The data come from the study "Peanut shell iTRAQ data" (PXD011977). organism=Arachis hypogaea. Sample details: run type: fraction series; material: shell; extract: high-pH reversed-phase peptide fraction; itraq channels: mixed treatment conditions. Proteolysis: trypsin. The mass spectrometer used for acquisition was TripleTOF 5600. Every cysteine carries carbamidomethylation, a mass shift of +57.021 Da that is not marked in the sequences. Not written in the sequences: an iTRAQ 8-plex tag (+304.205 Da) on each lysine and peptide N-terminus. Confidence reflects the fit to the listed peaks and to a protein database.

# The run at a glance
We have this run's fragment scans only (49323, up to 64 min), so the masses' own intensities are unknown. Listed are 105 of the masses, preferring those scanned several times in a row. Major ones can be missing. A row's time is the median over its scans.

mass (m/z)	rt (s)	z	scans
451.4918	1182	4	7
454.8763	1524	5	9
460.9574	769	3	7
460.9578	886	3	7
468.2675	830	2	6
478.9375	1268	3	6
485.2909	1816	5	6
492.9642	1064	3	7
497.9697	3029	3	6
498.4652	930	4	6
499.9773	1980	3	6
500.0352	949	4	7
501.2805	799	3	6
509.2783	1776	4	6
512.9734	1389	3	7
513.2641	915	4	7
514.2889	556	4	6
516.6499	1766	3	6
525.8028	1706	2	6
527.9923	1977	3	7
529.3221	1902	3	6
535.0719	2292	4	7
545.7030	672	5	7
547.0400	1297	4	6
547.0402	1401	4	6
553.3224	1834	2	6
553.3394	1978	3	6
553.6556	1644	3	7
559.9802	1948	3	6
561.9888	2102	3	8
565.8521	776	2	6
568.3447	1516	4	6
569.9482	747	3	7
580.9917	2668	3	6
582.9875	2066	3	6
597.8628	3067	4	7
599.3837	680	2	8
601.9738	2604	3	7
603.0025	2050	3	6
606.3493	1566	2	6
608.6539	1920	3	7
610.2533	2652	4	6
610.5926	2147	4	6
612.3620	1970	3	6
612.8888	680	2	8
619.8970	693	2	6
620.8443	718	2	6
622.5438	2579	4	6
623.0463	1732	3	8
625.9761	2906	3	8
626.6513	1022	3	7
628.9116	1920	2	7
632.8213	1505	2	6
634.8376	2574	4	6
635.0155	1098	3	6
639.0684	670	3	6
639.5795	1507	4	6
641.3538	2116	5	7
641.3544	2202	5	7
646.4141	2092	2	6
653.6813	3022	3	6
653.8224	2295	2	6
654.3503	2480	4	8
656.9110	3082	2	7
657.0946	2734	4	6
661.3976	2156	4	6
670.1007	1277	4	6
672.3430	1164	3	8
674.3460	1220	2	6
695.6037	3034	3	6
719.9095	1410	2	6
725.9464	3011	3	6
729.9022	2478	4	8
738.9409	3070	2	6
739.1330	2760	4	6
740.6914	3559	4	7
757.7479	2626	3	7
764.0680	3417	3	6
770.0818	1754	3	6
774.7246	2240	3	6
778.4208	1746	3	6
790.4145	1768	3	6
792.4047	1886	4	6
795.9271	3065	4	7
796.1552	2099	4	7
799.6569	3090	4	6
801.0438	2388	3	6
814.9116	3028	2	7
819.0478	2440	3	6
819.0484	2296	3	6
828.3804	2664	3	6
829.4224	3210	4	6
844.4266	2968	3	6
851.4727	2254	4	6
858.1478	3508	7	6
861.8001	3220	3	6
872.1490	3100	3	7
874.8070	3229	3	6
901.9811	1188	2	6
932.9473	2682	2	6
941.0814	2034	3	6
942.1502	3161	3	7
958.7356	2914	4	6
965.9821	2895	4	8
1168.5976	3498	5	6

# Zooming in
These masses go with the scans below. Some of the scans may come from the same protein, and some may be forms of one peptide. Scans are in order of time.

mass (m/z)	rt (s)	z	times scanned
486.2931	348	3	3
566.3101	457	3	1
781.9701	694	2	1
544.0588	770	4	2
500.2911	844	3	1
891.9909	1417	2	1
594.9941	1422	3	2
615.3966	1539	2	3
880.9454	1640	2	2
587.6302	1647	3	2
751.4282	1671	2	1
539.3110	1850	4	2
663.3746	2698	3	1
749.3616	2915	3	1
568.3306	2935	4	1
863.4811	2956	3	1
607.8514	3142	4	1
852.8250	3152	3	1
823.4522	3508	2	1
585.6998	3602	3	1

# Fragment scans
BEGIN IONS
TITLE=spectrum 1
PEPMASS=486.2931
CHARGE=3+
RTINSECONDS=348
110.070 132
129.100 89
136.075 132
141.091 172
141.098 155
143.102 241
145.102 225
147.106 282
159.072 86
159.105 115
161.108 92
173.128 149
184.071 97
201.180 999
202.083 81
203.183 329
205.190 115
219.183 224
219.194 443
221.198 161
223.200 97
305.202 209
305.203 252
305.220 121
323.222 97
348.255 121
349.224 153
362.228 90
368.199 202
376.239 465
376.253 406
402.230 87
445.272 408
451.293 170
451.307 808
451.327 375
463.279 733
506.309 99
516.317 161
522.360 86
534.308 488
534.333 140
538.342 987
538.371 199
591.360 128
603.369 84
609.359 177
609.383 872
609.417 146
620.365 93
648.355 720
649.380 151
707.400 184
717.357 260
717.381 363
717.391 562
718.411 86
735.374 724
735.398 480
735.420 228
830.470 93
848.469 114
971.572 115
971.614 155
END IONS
Suggested sequence: ASANSLASK, high
Fragment ions: 305.202 y3²⁺, 348.255 a1, 376.253 b1, 445.272 b2-H2O, 451.327 y1, 463.279 b2, 516.317 b3-H2O, 534.308 b3, 538.342 y2, 609.383 y3, 620.365 a4, 648.355 b4, 717.381 b5-H2O, 735.398 b5, 830.470 b6-H2O, 848.469 b6

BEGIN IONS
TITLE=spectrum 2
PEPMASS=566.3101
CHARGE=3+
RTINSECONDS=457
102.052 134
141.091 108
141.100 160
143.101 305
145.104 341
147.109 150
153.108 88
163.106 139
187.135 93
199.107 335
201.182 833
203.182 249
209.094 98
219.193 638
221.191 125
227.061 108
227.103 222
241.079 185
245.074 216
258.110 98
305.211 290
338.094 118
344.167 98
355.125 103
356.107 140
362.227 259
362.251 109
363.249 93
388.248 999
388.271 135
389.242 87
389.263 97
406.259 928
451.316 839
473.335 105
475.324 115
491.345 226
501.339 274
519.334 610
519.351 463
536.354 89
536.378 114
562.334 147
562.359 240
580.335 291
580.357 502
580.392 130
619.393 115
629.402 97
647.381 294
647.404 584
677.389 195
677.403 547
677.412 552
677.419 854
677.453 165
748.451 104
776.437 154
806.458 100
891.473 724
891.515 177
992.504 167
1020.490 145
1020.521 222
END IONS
Suggested sequence: TLQEDEPEK, high
Fragment ions: 305.211 whole tag, 406.259 b1, 451.316 y1, 491.345 a2, 501.339 b2-H2O, 519.351 b2, 562.359 y2-H2O, 580.357 y2, 629.402 b3-H2O, 647.404 b3, 677.412 y3, 748.451 a4, 776.437 b4, 806.458 y4, 891.473 b5, 1020.521 b6

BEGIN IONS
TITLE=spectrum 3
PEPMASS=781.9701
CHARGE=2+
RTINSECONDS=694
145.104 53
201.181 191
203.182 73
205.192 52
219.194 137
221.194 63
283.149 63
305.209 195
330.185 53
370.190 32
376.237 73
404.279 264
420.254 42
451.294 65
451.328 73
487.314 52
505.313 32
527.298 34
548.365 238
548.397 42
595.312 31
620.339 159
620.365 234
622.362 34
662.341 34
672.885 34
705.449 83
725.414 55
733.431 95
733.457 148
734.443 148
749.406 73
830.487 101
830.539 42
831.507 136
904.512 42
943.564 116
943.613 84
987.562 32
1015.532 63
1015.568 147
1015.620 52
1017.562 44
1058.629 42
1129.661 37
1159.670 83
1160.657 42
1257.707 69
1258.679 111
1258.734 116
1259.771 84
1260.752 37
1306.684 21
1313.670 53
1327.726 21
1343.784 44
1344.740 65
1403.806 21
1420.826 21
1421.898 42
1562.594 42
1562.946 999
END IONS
Suggested sequence: VTDLPGQPK, high
Fragment ions: 305.209 whole tag, 404.279 b1, 487.314 b2-H2O, 548.365 y2, 620.365 b3, 733.431 b4, 733.457 y4, 830.487 b5, 1015.568 b7, 1058.629 y7, 1159.670 y8

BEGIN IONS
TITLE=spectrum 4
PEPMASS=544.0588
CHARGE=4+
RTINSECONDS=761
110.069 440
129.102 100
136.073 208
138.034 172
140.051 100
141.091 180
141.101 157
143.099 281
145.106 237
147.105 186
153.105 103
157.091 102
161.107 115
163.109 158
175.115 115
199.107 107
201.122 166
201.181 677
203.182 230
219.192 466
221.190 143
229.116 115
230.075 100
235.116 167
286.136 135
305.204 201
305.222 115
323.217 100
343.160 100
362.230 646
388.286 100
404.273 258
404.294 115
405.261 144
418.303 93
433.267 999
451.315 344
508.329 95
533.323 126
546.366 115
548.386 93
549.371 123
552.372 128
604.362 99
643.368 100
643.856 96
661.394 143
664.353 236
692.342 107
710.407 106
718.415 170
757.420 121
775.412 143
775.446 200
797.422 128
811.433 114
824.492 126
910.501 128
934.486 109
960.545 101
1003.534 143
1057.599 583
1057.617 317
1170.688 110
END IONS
Suggested sequence: GALDGGLDIPHSEKR, high
Fragment ions: 110.069 imm(H), 230.075 internal DGG, 343.160 internal LDGG, 362.230 b1, 433.267 b2, 546.366 b3, 643.368 y8²⁺, 661.394 b4, 718.415 b5, 757.420 b6-H2O, 775.412 b6, 960.545 y5, 1003.534 b8, 1057.599 y6, 1170.688 y7

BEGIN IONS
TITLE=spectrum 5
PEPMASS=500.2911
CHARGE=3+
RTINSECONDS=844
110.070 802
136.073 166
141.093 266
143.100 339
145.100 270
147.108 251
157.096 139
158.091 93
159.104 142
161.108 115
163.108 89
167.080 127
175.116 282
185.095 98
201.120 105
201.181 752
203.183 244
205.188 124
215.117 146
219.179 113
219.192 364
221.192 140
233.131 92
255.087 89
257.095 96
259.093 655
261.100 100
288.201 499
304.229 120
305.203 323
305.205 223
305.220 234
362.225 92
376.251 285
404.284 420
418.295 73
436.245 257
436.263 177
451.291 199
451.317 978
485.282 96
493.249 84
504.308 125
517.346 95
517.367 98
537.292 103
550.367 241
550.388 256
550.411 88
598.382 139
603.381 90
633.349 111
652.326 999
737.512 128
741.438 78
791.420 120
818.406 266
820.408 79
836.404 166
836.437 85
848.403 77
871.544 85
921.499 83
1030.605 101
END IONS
Suggested sequence: MTDPSLVK, fairly high
Fragment ions: 436.245 b1, 451.317 y1, 537.292 b2, 550.388 y2, 652.326 b3, 818.406 b5-H2O, 836.404 b5

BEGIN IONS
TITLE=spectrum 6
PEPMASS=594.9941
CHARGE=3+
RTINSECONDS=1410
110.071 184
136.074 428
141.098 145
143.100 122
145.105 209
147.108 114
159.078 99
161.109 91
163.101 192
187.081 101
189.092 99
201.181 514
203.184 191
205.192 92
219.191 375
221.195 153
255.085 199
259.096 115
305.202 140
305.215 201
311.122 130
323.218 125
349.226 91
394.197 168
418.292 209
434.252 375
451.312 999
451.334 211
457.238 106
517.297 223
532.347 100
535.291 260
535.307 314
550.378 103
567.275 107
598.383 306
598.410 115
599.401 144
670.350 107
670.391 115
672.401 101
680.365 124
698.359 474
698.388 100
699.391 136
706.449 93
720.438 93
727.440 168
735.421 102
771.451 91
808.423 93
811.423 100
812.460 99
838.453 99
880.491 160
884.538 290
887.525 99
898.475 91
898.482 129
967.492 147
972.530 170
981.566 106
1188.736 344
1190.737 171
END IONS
Suggested sequence: ETYLSSAEFK, high
Fragment ions: 136.074 imm(Y), 434.252 b1, 451.312 y1, 517.297 b2-H2O, 535.307 b2, 598.383 y2, 680.365 b3-H2O, 698.359 b3, 727.440 y3, 898.482 b5, 967.492 b6-H2O, 972.530 y6

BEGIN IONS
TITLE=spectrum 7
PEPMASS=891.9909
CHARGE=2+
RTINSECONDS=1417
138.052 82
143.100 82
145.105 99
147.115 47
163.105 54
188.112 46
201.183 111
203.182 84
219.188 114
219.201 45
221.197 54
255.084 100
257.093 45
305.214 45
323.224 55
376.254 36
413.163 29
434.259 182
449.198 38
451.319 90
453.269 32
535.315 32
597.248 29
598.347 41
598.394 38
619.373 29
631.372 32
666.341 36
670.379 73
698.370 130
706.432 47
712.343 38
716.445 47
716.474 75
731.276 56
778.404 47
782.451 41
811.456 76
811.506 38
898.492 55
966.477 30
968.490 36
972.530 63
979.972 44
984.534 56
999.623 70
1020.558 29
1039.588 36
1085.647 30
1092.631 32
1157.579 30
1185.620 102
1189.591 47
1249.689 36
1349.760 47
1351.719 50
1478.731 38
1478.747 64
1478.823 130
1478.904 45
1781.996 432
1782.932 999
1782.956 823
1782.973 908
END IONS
The same neutral mass as scan 6, in a different charge state and at about the same time. The peaks in common include that scan's b1, b2, b3, b5, y1, y2 and y6.
Suggested sequence: ETYLSSAEFK, fairly high
Fragment ions: 305.214 whole tag, 434.259 b1, 451.319 y1, 535.315 b2, 598.394 y2, 670.379 a3, 698.370 b3, 811.456 b4, 898.492 b5, 972.530 y6, 1185.620 b8, 1349.760 y9

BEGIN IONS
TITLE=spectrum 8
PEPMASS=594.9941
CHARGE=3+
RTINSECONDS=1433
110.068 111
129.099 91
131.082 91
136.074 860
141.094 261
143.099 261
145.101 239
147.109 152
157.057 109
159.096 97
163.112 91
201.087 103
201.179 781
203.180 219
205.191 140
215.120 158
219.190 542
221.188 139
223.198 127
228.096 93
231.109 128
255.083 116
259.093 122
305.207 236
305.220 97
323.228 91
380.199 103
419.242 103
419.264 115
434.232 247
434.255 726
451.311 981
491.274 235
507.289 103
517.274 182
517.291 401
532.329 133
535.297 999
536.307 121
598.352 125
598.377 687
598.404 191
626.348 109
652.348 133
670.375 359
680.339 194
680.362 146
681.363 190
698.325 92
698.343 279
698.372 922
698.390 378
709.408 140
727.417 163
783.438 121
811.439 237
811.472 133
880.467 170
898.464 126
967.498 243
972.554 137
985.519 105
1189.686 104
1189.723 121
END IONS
The same precursor as scan 6 and at about the same time. Recurring here: scan 6's b1, b2, b3, b5, y1 and y2.
Suggested sequence: ETYLSSAEFK, high
Fragment ions: 136.074 imm(Y), 201.087 internal AE, 305.207 whole tag, 434.255 b1, 451.311 y1, 517.291 b2-H2O, 535.297 b2, 598.377 y2, 670.375 a3, 680.362 b3-H2O, 698.372 b3, 709.408 y3-H2O, 727.417 y3, 811.439 b4, 880.467 b5-H2O, 898.464 b5, 967.498 b6-H2O, 985.519 b6

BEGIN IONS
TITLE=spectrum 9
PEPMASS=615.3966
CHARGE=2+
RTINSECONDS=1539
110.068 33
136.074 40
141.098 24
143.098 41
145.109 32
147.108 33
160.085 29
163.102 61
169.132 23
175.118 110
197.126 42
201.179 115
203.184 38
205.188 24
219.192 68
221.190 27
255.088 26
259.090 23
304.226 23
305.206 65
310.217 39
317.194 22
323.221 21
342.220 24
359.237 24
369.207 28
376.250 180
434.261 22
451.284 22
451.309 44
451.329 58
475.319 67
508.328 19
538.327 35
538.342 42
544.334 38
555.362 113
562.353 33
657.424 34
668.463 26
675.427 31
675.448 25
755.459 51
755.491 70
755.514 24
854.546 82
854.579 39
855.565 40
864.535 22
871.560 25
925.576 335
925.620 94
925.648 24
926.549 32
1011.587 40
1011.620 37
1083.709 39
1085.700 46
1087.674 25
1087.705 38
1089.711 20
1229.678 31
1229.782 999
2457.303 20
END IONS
Suggested sequence: AVSIPVLAR, high
Fragment ions: 175.118 y1, 359.237 y3, 376.250 b1, 475.319 b2, 538.327 y5-NH3, 544.334 b3-H2O, 555.362 y5, 562.353 b3, 657.424 b4-H2O, 675.427 b4, 755.491 y7, 854.546 y8, 871.560 b6, 1229.782 precursor

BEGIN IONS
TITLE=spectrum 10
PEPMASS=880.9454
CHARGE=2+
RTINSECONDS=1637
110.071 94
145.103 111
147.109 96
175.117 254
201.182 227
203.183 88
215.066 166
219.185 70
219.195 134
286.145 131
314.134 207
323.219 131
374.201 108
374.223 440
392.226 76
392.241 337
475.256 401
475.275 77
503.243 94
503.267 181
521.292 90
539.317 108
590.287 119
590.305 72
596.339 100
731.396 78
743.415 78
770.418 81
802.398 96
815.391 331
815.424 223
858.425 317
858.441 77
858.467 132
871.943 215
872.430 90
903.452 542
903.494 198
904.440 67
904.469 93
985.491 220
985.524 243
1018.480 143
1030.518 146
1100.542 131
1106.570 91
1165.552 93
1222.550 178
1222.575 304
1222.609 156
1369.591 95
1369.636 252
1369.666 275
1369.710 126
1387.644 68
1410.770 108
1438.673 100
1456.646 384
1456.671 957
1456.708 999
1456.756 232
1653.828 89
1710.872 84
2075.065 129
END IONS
Suggested sequence: SFGFDTAVEEAQR, high
Fragment ions: 175.117 y1, 392.241 b1, 503.267 y4, 521.292 b2-H2O, 539.317 b2, 596.339 b3, 743.415 b4, 802.398 y7, 858.425 b5, 871.943 precursor-H2O²⁺, 872.430 precursor-NH3²⁺, 903.452 y8, 1018.480 y9, 1030.518 b7, 1165.552 y10, 1222.575 y11, 1369.636 y12, 1369.666 b10-H2O, 1387.644 b10

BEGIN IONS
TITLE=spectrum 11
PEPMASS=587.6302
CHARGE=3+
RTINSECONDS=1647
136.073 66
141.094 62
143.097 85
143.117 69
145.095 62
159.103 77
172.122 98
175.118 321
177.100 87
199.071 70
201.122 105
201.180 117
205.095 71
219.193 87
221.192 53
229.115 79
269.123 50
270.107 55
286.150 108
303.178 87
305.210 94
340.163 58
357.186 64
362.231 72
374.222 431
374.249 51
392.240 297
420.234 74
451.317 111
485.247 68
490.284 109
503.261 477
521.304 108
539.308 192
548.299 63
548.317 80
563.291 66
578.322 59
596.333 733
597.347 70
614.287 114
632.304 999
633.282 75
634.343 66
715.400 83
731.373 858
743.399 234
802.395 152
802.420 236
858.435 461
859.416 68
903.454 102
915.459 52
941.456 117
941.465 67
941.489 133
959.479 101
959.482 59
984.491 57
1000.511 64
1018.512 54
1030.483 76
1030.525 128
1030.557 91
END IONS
Same neutral mass as scan 10, at another charge and at about the same time. The peaks in common include scan 10's b3, b4, b5, b7, y1, y4, y7 and y8.
Suggested sequence: SFGFDTAVEEAQR, high
Fragment ions: 175.118 y1, 177.100 internal FG-CO, 205.095 internal FG, 286.150 y2-NH3, 303.178 y2, 357.186 y3-NH3, 392.240 b1, 485.247 y4-H2O, 503.261 y4, 521.304 b2-H2O, 539.308 b2, 578.322 b3-H2O, 596.333 b3, 614.287 y5-H2O, 632.304 y5, 731.373 y6, 743.399 b4, 802.395 y7, 858.435 b5, 903.454 y8, 941.465 b6-H2O, 959.479 b6, 1030.525 b7

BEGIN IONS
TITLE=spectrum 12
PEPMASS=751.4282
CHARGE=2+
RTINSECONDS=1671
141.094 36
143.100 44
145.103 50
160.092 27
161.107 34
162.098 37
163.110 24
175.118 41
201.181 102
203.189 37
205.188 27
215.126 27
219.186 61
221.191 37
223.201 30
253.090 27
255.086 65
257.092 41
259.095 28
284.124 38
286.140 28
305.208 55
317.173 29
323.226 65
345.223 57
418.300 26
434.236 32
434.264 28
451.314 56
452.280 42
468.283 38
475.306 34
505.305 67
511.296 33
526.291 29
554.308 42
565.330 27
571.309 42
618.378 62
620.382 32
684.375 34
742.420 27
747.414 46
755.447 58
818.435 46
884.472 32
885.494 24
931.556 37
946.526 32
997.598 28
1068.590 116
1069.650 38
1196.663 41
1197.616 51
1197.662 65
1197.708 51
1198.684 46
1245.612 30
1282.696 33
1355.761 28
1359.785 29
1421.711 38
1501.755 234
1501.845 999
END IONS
Suggested sequence: EAIEALPEGLR, fairly high
Fragment ions: 175.118 y1, 345.223 y3, 434.236 y8-NH3²⁺, 434.264 b1, 526.291 y10-NH3²⁺, 571.309 y5, 618.378 b3, 742.420 precursor-H2O²⁺, 747.414 b4, 755.447 y7, 884.472 y8, 931.556 b6, 1068.590 y10, 1196.663 b9-H2O, 1501.845 precursor

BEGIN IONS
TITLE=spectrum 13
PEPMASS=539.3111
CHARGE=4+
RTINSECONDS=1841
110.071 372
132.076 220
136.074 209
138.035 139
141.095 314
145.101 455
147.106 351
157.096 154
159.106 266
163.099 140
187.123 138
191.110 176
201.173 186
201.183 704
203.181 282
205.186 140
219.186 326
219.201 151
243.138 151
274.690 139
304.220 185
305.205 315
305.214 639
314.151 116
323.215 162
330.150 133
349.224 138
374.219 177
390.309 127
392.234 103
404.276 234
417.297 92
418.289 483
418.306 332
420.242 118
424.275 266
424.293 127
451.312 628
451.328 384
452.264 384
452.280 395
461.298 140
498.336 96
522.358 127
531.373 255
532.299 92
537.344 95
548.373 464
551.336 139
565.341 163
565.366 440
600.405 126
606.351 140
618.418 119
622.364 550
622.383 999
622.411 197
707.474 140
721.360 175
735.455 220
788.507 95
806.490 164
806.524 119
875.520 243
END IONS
Suggested sequence: LLSSTNQPSFINPK, fairly high
Fragment ions: 274.690 y2²⁺, 305.214 whole tag, 390.309 a1, 418.289 b1, 451.312 y1, 531.373 b2, 548.373 y2, 600.405 b3-H2O, 618.418 b3, 806.490 b5

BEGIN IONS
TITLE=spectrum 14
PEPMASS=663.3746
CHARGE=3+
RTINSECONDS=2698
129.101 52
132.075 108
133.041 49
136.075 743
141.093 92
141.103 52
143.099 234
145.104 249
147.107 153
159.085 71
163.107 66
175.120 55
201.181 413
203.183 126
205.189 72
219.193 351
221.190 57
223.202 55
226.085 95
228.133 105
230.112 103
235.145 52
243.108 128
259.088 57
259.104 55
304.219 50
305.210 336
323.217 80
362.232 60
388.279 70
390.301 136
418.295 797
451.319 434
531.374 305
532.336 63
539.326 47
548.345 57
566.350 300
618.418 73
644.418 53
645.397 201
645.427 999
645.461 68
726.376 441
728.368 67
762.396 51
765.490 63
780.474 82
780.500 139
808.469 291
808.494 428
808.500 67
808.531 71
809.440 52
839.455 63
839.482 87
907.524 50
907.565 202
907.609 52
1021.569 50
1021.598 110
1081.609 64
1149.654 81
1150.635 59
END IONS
Suggested sequence: ILNYVNQLCDK, high
Fragment ions: 133.041 imm(C(cam)), 136.075 imm(Y), 228.133 internal LN, 243.108 internal NQ, 305.210 whole tag, 390.301 a1, 418.295 b1, 451.319 y1, 531.374 b2, 548.345 y2-H2O, 566.350 y2, 645.427 b3, 726.376 y3, 808.494 b4, 839.455 y4, 907.565 b5, 1021.598 b6, 1149.654 b7

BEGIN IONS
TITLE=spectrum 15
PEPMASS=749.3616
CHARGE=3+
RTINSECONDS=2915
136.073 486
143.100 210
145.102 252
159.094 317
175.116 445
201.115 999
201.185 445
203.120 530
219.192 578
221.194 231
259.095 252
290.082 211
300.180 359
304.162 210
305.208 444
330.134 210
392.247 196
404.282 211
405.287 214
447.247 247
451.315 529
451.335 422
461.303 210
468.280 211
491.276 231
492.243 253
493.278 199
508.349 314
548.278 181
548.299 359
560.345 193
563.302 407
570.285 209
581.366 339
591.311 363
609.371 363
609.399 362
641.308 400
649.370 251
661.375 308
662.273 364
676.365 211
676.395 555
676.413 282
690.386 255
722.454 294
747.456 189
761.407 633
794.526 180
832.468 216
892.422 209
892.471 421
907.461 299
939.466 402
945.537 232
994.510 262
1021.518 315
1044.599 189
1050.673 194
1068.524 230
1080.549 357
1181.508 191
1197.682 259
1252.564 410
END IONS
Suggested sequence: SGGGIACSACEMAVVWMR, high
Fragment ions: 159.094 imm(W), 175.116 y1, 392.247 b1, 492.243 y3, 563.302 b4, 591.311 y4, 676.395 b5, 690.386 y5, 761.407 y6, 892.471 y7, 907.461 b7, 994.510 b8, 1181.508 y9, 1252.564 y10

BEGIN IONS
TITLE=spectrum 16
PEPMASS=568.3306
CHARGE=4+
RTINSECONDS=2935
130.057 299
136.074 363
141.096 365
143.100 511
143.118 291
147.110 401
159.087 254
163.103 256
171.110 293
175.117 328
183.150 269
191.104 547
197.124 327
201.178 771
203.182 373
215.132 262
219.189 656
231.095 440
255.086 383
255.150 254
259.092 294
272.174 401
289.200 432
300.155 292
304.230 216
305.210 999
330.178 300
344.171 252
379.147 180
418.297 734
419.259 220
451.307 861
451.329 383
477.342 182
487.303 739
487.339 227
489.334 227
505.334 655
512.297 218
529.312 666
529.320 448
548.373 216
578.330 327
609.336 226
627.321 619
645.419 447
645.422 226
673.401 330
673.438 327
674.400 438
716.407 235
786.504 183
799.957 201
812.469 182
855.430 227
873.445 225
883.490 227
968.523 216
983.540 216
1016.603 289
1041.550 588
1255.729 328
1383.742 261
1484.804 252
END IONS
Suggested sequence: LSPALTEVLGIEVDTRPR, high
Fragment ions: 175.117 y1, 255.150 y2-NH3, 272.174 y2, 300.155 internal GIE, 305.210 whole tag, 418.297 b1, 477.342 a2, 505.334 b2, 512.297 y4-NH3, 529.320 y4, 578.330 y10²⁺, 627.321 y5-NH3, 786.504 b5, 855.430 y7-NH3, 883.490 y16²⁺, 968.523 y8-NH3, 1016.603 b7, 1383.742 y12, 1484.804 y13

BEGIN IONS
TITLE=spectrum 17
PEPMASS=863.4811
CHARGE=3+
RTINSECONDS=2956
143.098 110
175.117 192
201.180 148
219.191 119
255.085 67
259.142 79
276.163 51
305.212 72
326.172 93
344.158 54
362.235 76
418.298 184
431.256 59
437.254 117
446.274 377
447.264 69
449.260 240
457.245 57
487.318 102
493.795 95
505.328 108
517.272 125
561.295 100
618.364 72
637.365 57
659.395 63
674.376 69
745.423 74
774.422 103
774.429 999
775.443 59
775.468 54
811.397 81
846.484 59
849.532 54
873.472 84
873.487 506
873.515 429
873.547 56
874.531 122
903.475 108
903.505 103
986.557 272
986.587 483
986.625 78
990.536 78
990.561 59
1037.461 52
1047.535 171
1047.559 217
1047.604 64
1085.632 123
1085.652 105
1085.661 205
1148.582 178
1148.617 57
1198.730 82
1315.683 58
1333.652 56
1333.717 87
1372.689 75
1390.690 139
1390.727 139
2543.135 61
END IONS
Suggested sequence: GSPLDVLVIGGGATGSGTALDAVTR, high
Fragment ions: 175.117 y1, 259.142 y2-NH3, 276.163 y2, 305.212 whole tag, 362.235 b1, 431.256 b2-H2O, 446.274 y4, 449.260 b2, 561.295 y5, 659.395 b4, 674.376 y6, 745.423 y7, 774.429 b5, 846.484 y8, 873.487 b6, 903.475 y9, 986.587 b7, 990.536 y10, 1047.535 y11, 1085.652 b8, 1148.582 y12, 1198.730 b9, 1315.683 y15-H2O, 1333.652 y15, 1372.689 y16-H2O, 1390.690 y16

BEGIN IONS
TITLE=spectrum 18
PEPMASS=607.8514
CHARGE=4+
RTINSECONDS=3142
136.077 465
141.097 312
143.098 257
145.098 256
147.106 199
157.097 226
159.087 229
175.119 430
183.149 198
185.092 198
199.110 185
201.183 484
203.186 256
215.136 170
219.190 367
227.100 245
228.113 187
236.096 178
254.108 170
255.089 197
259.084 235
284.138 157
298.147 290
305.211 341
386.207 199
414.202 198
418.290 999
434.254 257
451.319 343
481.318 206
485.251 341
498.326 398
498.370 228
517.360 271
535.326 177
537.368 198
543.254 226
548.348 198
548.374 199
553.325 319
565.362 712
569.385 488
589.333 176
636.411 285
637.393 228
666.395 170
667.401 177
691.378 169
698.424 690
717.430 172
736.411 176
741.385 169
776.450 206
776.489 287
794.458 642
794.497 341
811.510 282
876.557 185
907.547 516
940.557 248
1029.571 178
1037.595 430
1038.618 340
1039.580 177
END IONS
Suggested sequence: LFATGIPSSAAAPEIEAPLLR, high
Fragment ions: 175.119 y1, 305.211 whole tag, 418.290 b1, 481.318 y4-NH3, 537.368 a2, 565.362 b2, 569.385 y5, 636.411 b3, 698.424 y6, 776.450 b5-H2O, 794.458 b5, 811.510 y7, 907.547 b6, 940.557 y8, 1037.595 y9

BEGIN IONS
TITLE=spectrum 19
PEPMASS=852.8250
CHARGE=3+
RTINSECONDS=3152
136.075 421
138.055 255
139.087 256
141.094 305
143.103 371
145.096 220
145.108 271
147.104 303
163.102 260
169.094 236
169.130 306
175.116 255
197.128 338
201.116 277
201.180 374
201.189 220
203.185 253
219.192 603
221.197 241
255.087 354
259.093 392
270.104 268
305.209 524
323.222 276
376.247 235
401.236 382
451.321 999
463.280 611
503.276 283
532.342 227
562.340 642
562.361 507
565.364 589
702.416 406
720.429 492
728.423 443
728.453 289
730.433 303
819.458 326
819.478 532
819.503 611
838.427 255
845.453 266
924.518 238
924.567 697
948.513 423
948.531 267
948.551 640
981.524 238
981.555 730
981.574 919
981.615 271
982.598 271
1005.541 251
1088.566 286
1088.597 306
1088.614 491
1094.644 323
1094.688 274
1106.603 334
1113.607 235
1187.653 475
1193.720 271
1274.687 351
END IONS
Suggested sequence: SAVGTVEGTVSAVLGPVYNK, high
Fragment ions: 136.075 imm(Y), 451.321 y1, 463.280 b2, 562.340 b3, 565.364 y2, 702.416 b5-H2O, 720.429 b5, 728.423 y3, 819.478 b6, 948.531 b7, 981.574 y6, 1005.541 b8, 1088.597 b9-H2O, 1094.644 y7, 1106.603 b9, 1187.653 b10-H2O, 1193.720 y8, 1274.687 b11-H2O

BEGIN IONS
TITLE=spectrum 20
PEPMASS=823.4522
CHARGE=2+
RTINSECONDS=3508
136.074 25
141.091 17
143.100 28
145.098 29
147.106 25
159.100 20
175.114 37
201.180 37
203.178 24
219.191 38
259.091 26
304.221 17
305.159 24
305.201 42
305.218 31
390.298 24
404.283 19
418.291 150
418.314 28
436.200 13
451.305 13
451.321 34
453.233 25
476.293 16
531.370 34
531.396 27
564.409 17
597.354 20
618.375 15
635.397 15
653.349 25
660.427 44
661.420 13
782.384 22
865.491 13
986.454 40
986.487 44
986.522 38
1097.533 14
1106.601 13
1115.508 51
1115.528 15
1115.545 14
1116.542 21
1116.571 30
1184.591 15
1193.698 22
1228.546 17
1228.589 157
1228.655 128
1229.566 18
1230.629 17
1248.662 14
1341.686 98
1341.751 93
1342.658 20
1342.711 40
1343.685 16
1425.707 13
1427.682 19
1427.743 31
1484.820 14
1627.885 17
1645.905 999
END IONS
Suggested sequence: IIEGFETVMFR, high
Fragment ions: 305.159 y2-NH3, 390.298 a1, 418.291 b1, 436.200 y3-NH3, 453.233 y3, 653.349 y5, 660.427 b3, 782.384 y6, 986.487 y8, 1097.533 y9-H2O, 1115.528 y9, 1193.698 b8, 1228.589 y10, 1645.905 precursor

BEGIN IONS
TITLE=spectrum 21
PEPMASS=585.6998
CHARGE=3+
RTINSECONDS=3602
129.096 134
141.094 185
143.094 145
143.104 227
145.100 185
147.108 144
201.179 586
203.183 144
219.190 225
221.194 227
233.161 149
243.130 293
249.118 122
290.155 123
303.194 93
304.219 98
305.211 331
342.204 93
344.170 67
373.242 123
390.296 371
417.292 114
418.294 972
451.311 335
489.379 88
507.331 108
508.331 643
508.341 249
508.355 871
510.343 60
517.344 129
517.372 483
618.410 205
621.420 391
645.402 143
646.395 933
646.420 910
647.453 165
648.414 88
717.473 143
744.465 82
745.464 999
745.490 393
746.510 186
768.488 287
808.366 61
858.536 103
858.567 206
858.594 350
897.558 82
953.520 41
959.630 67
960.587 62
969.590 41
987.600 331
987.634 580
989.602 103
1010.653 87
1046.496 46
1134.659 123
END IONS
Suggested sequence: IVEVLEFIGK, high
Fragment ions: 305.211 whole tag, 390.296 a1, 418.294 b1, 451.311 y1, 489.379 a2, 508.341 y2, 517.372 b2, 618.410 a3, 621.420 y3, 646.420 b3, 717.473 a4, 745.464 b4, 768.488 y4, 858.567 b5, 969.590 b6-H2O, 987.600 b6, 1134.659 b7

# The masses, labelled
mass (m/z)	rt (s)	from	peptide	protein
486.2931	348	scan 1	ASANSLASK	HP domain-containing protein (A0A445DHP5)
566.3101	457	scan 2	TLQEDEPEK	Large ribosomal subunit protein uL18 C-terminal eukaryotes domain-containing protein (A0A445ACF8)
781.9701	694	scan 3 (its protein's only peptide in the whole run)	VTDLPGQPK	Carboxypeptidase (A0A445BD24) (rests on one peptide)
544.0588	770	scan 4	GALDGGLDIPHSEKR	Large ribosomal subunit protein uL18 C-terminal eukaryotes domain-containing protein (A0A445ACF8)
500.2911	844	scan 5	MTDPSLVK	Pyridoxal 5'-phosphate synthase-like subunit PDX1 (A0A444XCB7)
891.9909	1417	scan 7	ETYLSSAEFK	HP domain-containing protein (A0A445DHP5)
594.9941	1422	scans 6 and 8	ETYLSSAEFK	HP domain-containing protein (A0A445DHP5)
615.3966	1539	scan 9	AVSIPVLAR	Pyridoxal 5'-phosphate synthase-like subunit PDX1 (A0A444XCB7)
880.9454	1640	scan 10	SFGFDTAVEEAQR	PFK
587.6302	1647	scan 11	SFGFDTAVEEAQR	PFK
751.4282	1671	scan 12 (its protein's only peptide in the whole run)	EAIEALPEGLR	Copper ion binding (A0A445ACG8) (rests on one peptide)
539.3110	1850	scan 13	LLSSTNQPSFINPK	PFK
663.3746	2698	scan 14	ILNYVNQLCDK	Aspartic proteinase (A0A445EL42)
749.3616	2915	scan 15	SGGGIACSACEMAVVWMR	Aspartic proteinase (A0A445EL42)
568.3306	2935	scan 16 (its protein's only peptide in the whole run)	LSPALTEVLGIEVDTRPR	DM2 domain-containing protein (A0A444X9N7) (rests on one peptide)
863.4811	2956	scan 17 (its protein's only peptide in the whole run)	GSPLDVLVIGGGATGSGTALDAVTR	Glycerol-3-phosphate dehydrogenase (A0A445BCQ0) (rests on one peptide)
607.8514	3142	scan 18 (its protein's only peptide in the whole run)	LFATGIPSSAAAPEIEAPLLR	Copper transport protein (A0A444X6C0) (rests on one peptide)
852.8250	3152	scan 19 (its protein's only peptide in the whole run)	SAVGTVEGTVSAVLGPVYNK	REF/SRPP-like protein (A0A444ZSD0) (rests on one peptide)
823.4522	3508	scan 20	IIEGFETVMFR	HP domain-containing protein (A0A445DHP5)
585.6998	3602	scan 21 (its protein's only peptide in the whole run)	IVEVLEFIGK	AAA+ ATPase domain-containing protein (A0A445B1P3) (rests on one peptide)

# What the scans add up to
- Scans 1, 6, 7, 8 and 20: 3 peptides of HP domain-containing protein (Ahy_A04g020442, A0A445DHP5). These scans cover residues 324-334, 447-455 and 925-934 of its 975 residues.
- Scans 2 and 4: 2 peptides of Large ribosomal subunit protein uL18 C-terminal eukaryotes domain-containing protein (Ahy_B02g057460, A0A445ACF8). These scans cover residues 164-178 and 209-217 of its 302 residues.
- Scans 5 and 9: 2 peptides of Pyridoxal 5'-phosphate synthase-like subunit PDX1 (Ahy_B09g094862, A0A444XCB7). These scans cover residues 74-81 and 86-94 of its 301 residues.
- Scans 10, 11 and 13: 2 peptides of ATP-dependent 6-phosphofructokinase (PFK, A0A445BU22). These scans cover residues 228-240 and 443-456 of its 514 residues.
- Scans 14 and 15: 2 peptides of Aspartic proteinase (Ahy_A01g000771, A0A445EL42). These scans cover residues 424-441 and 453-463 of its 556 residues.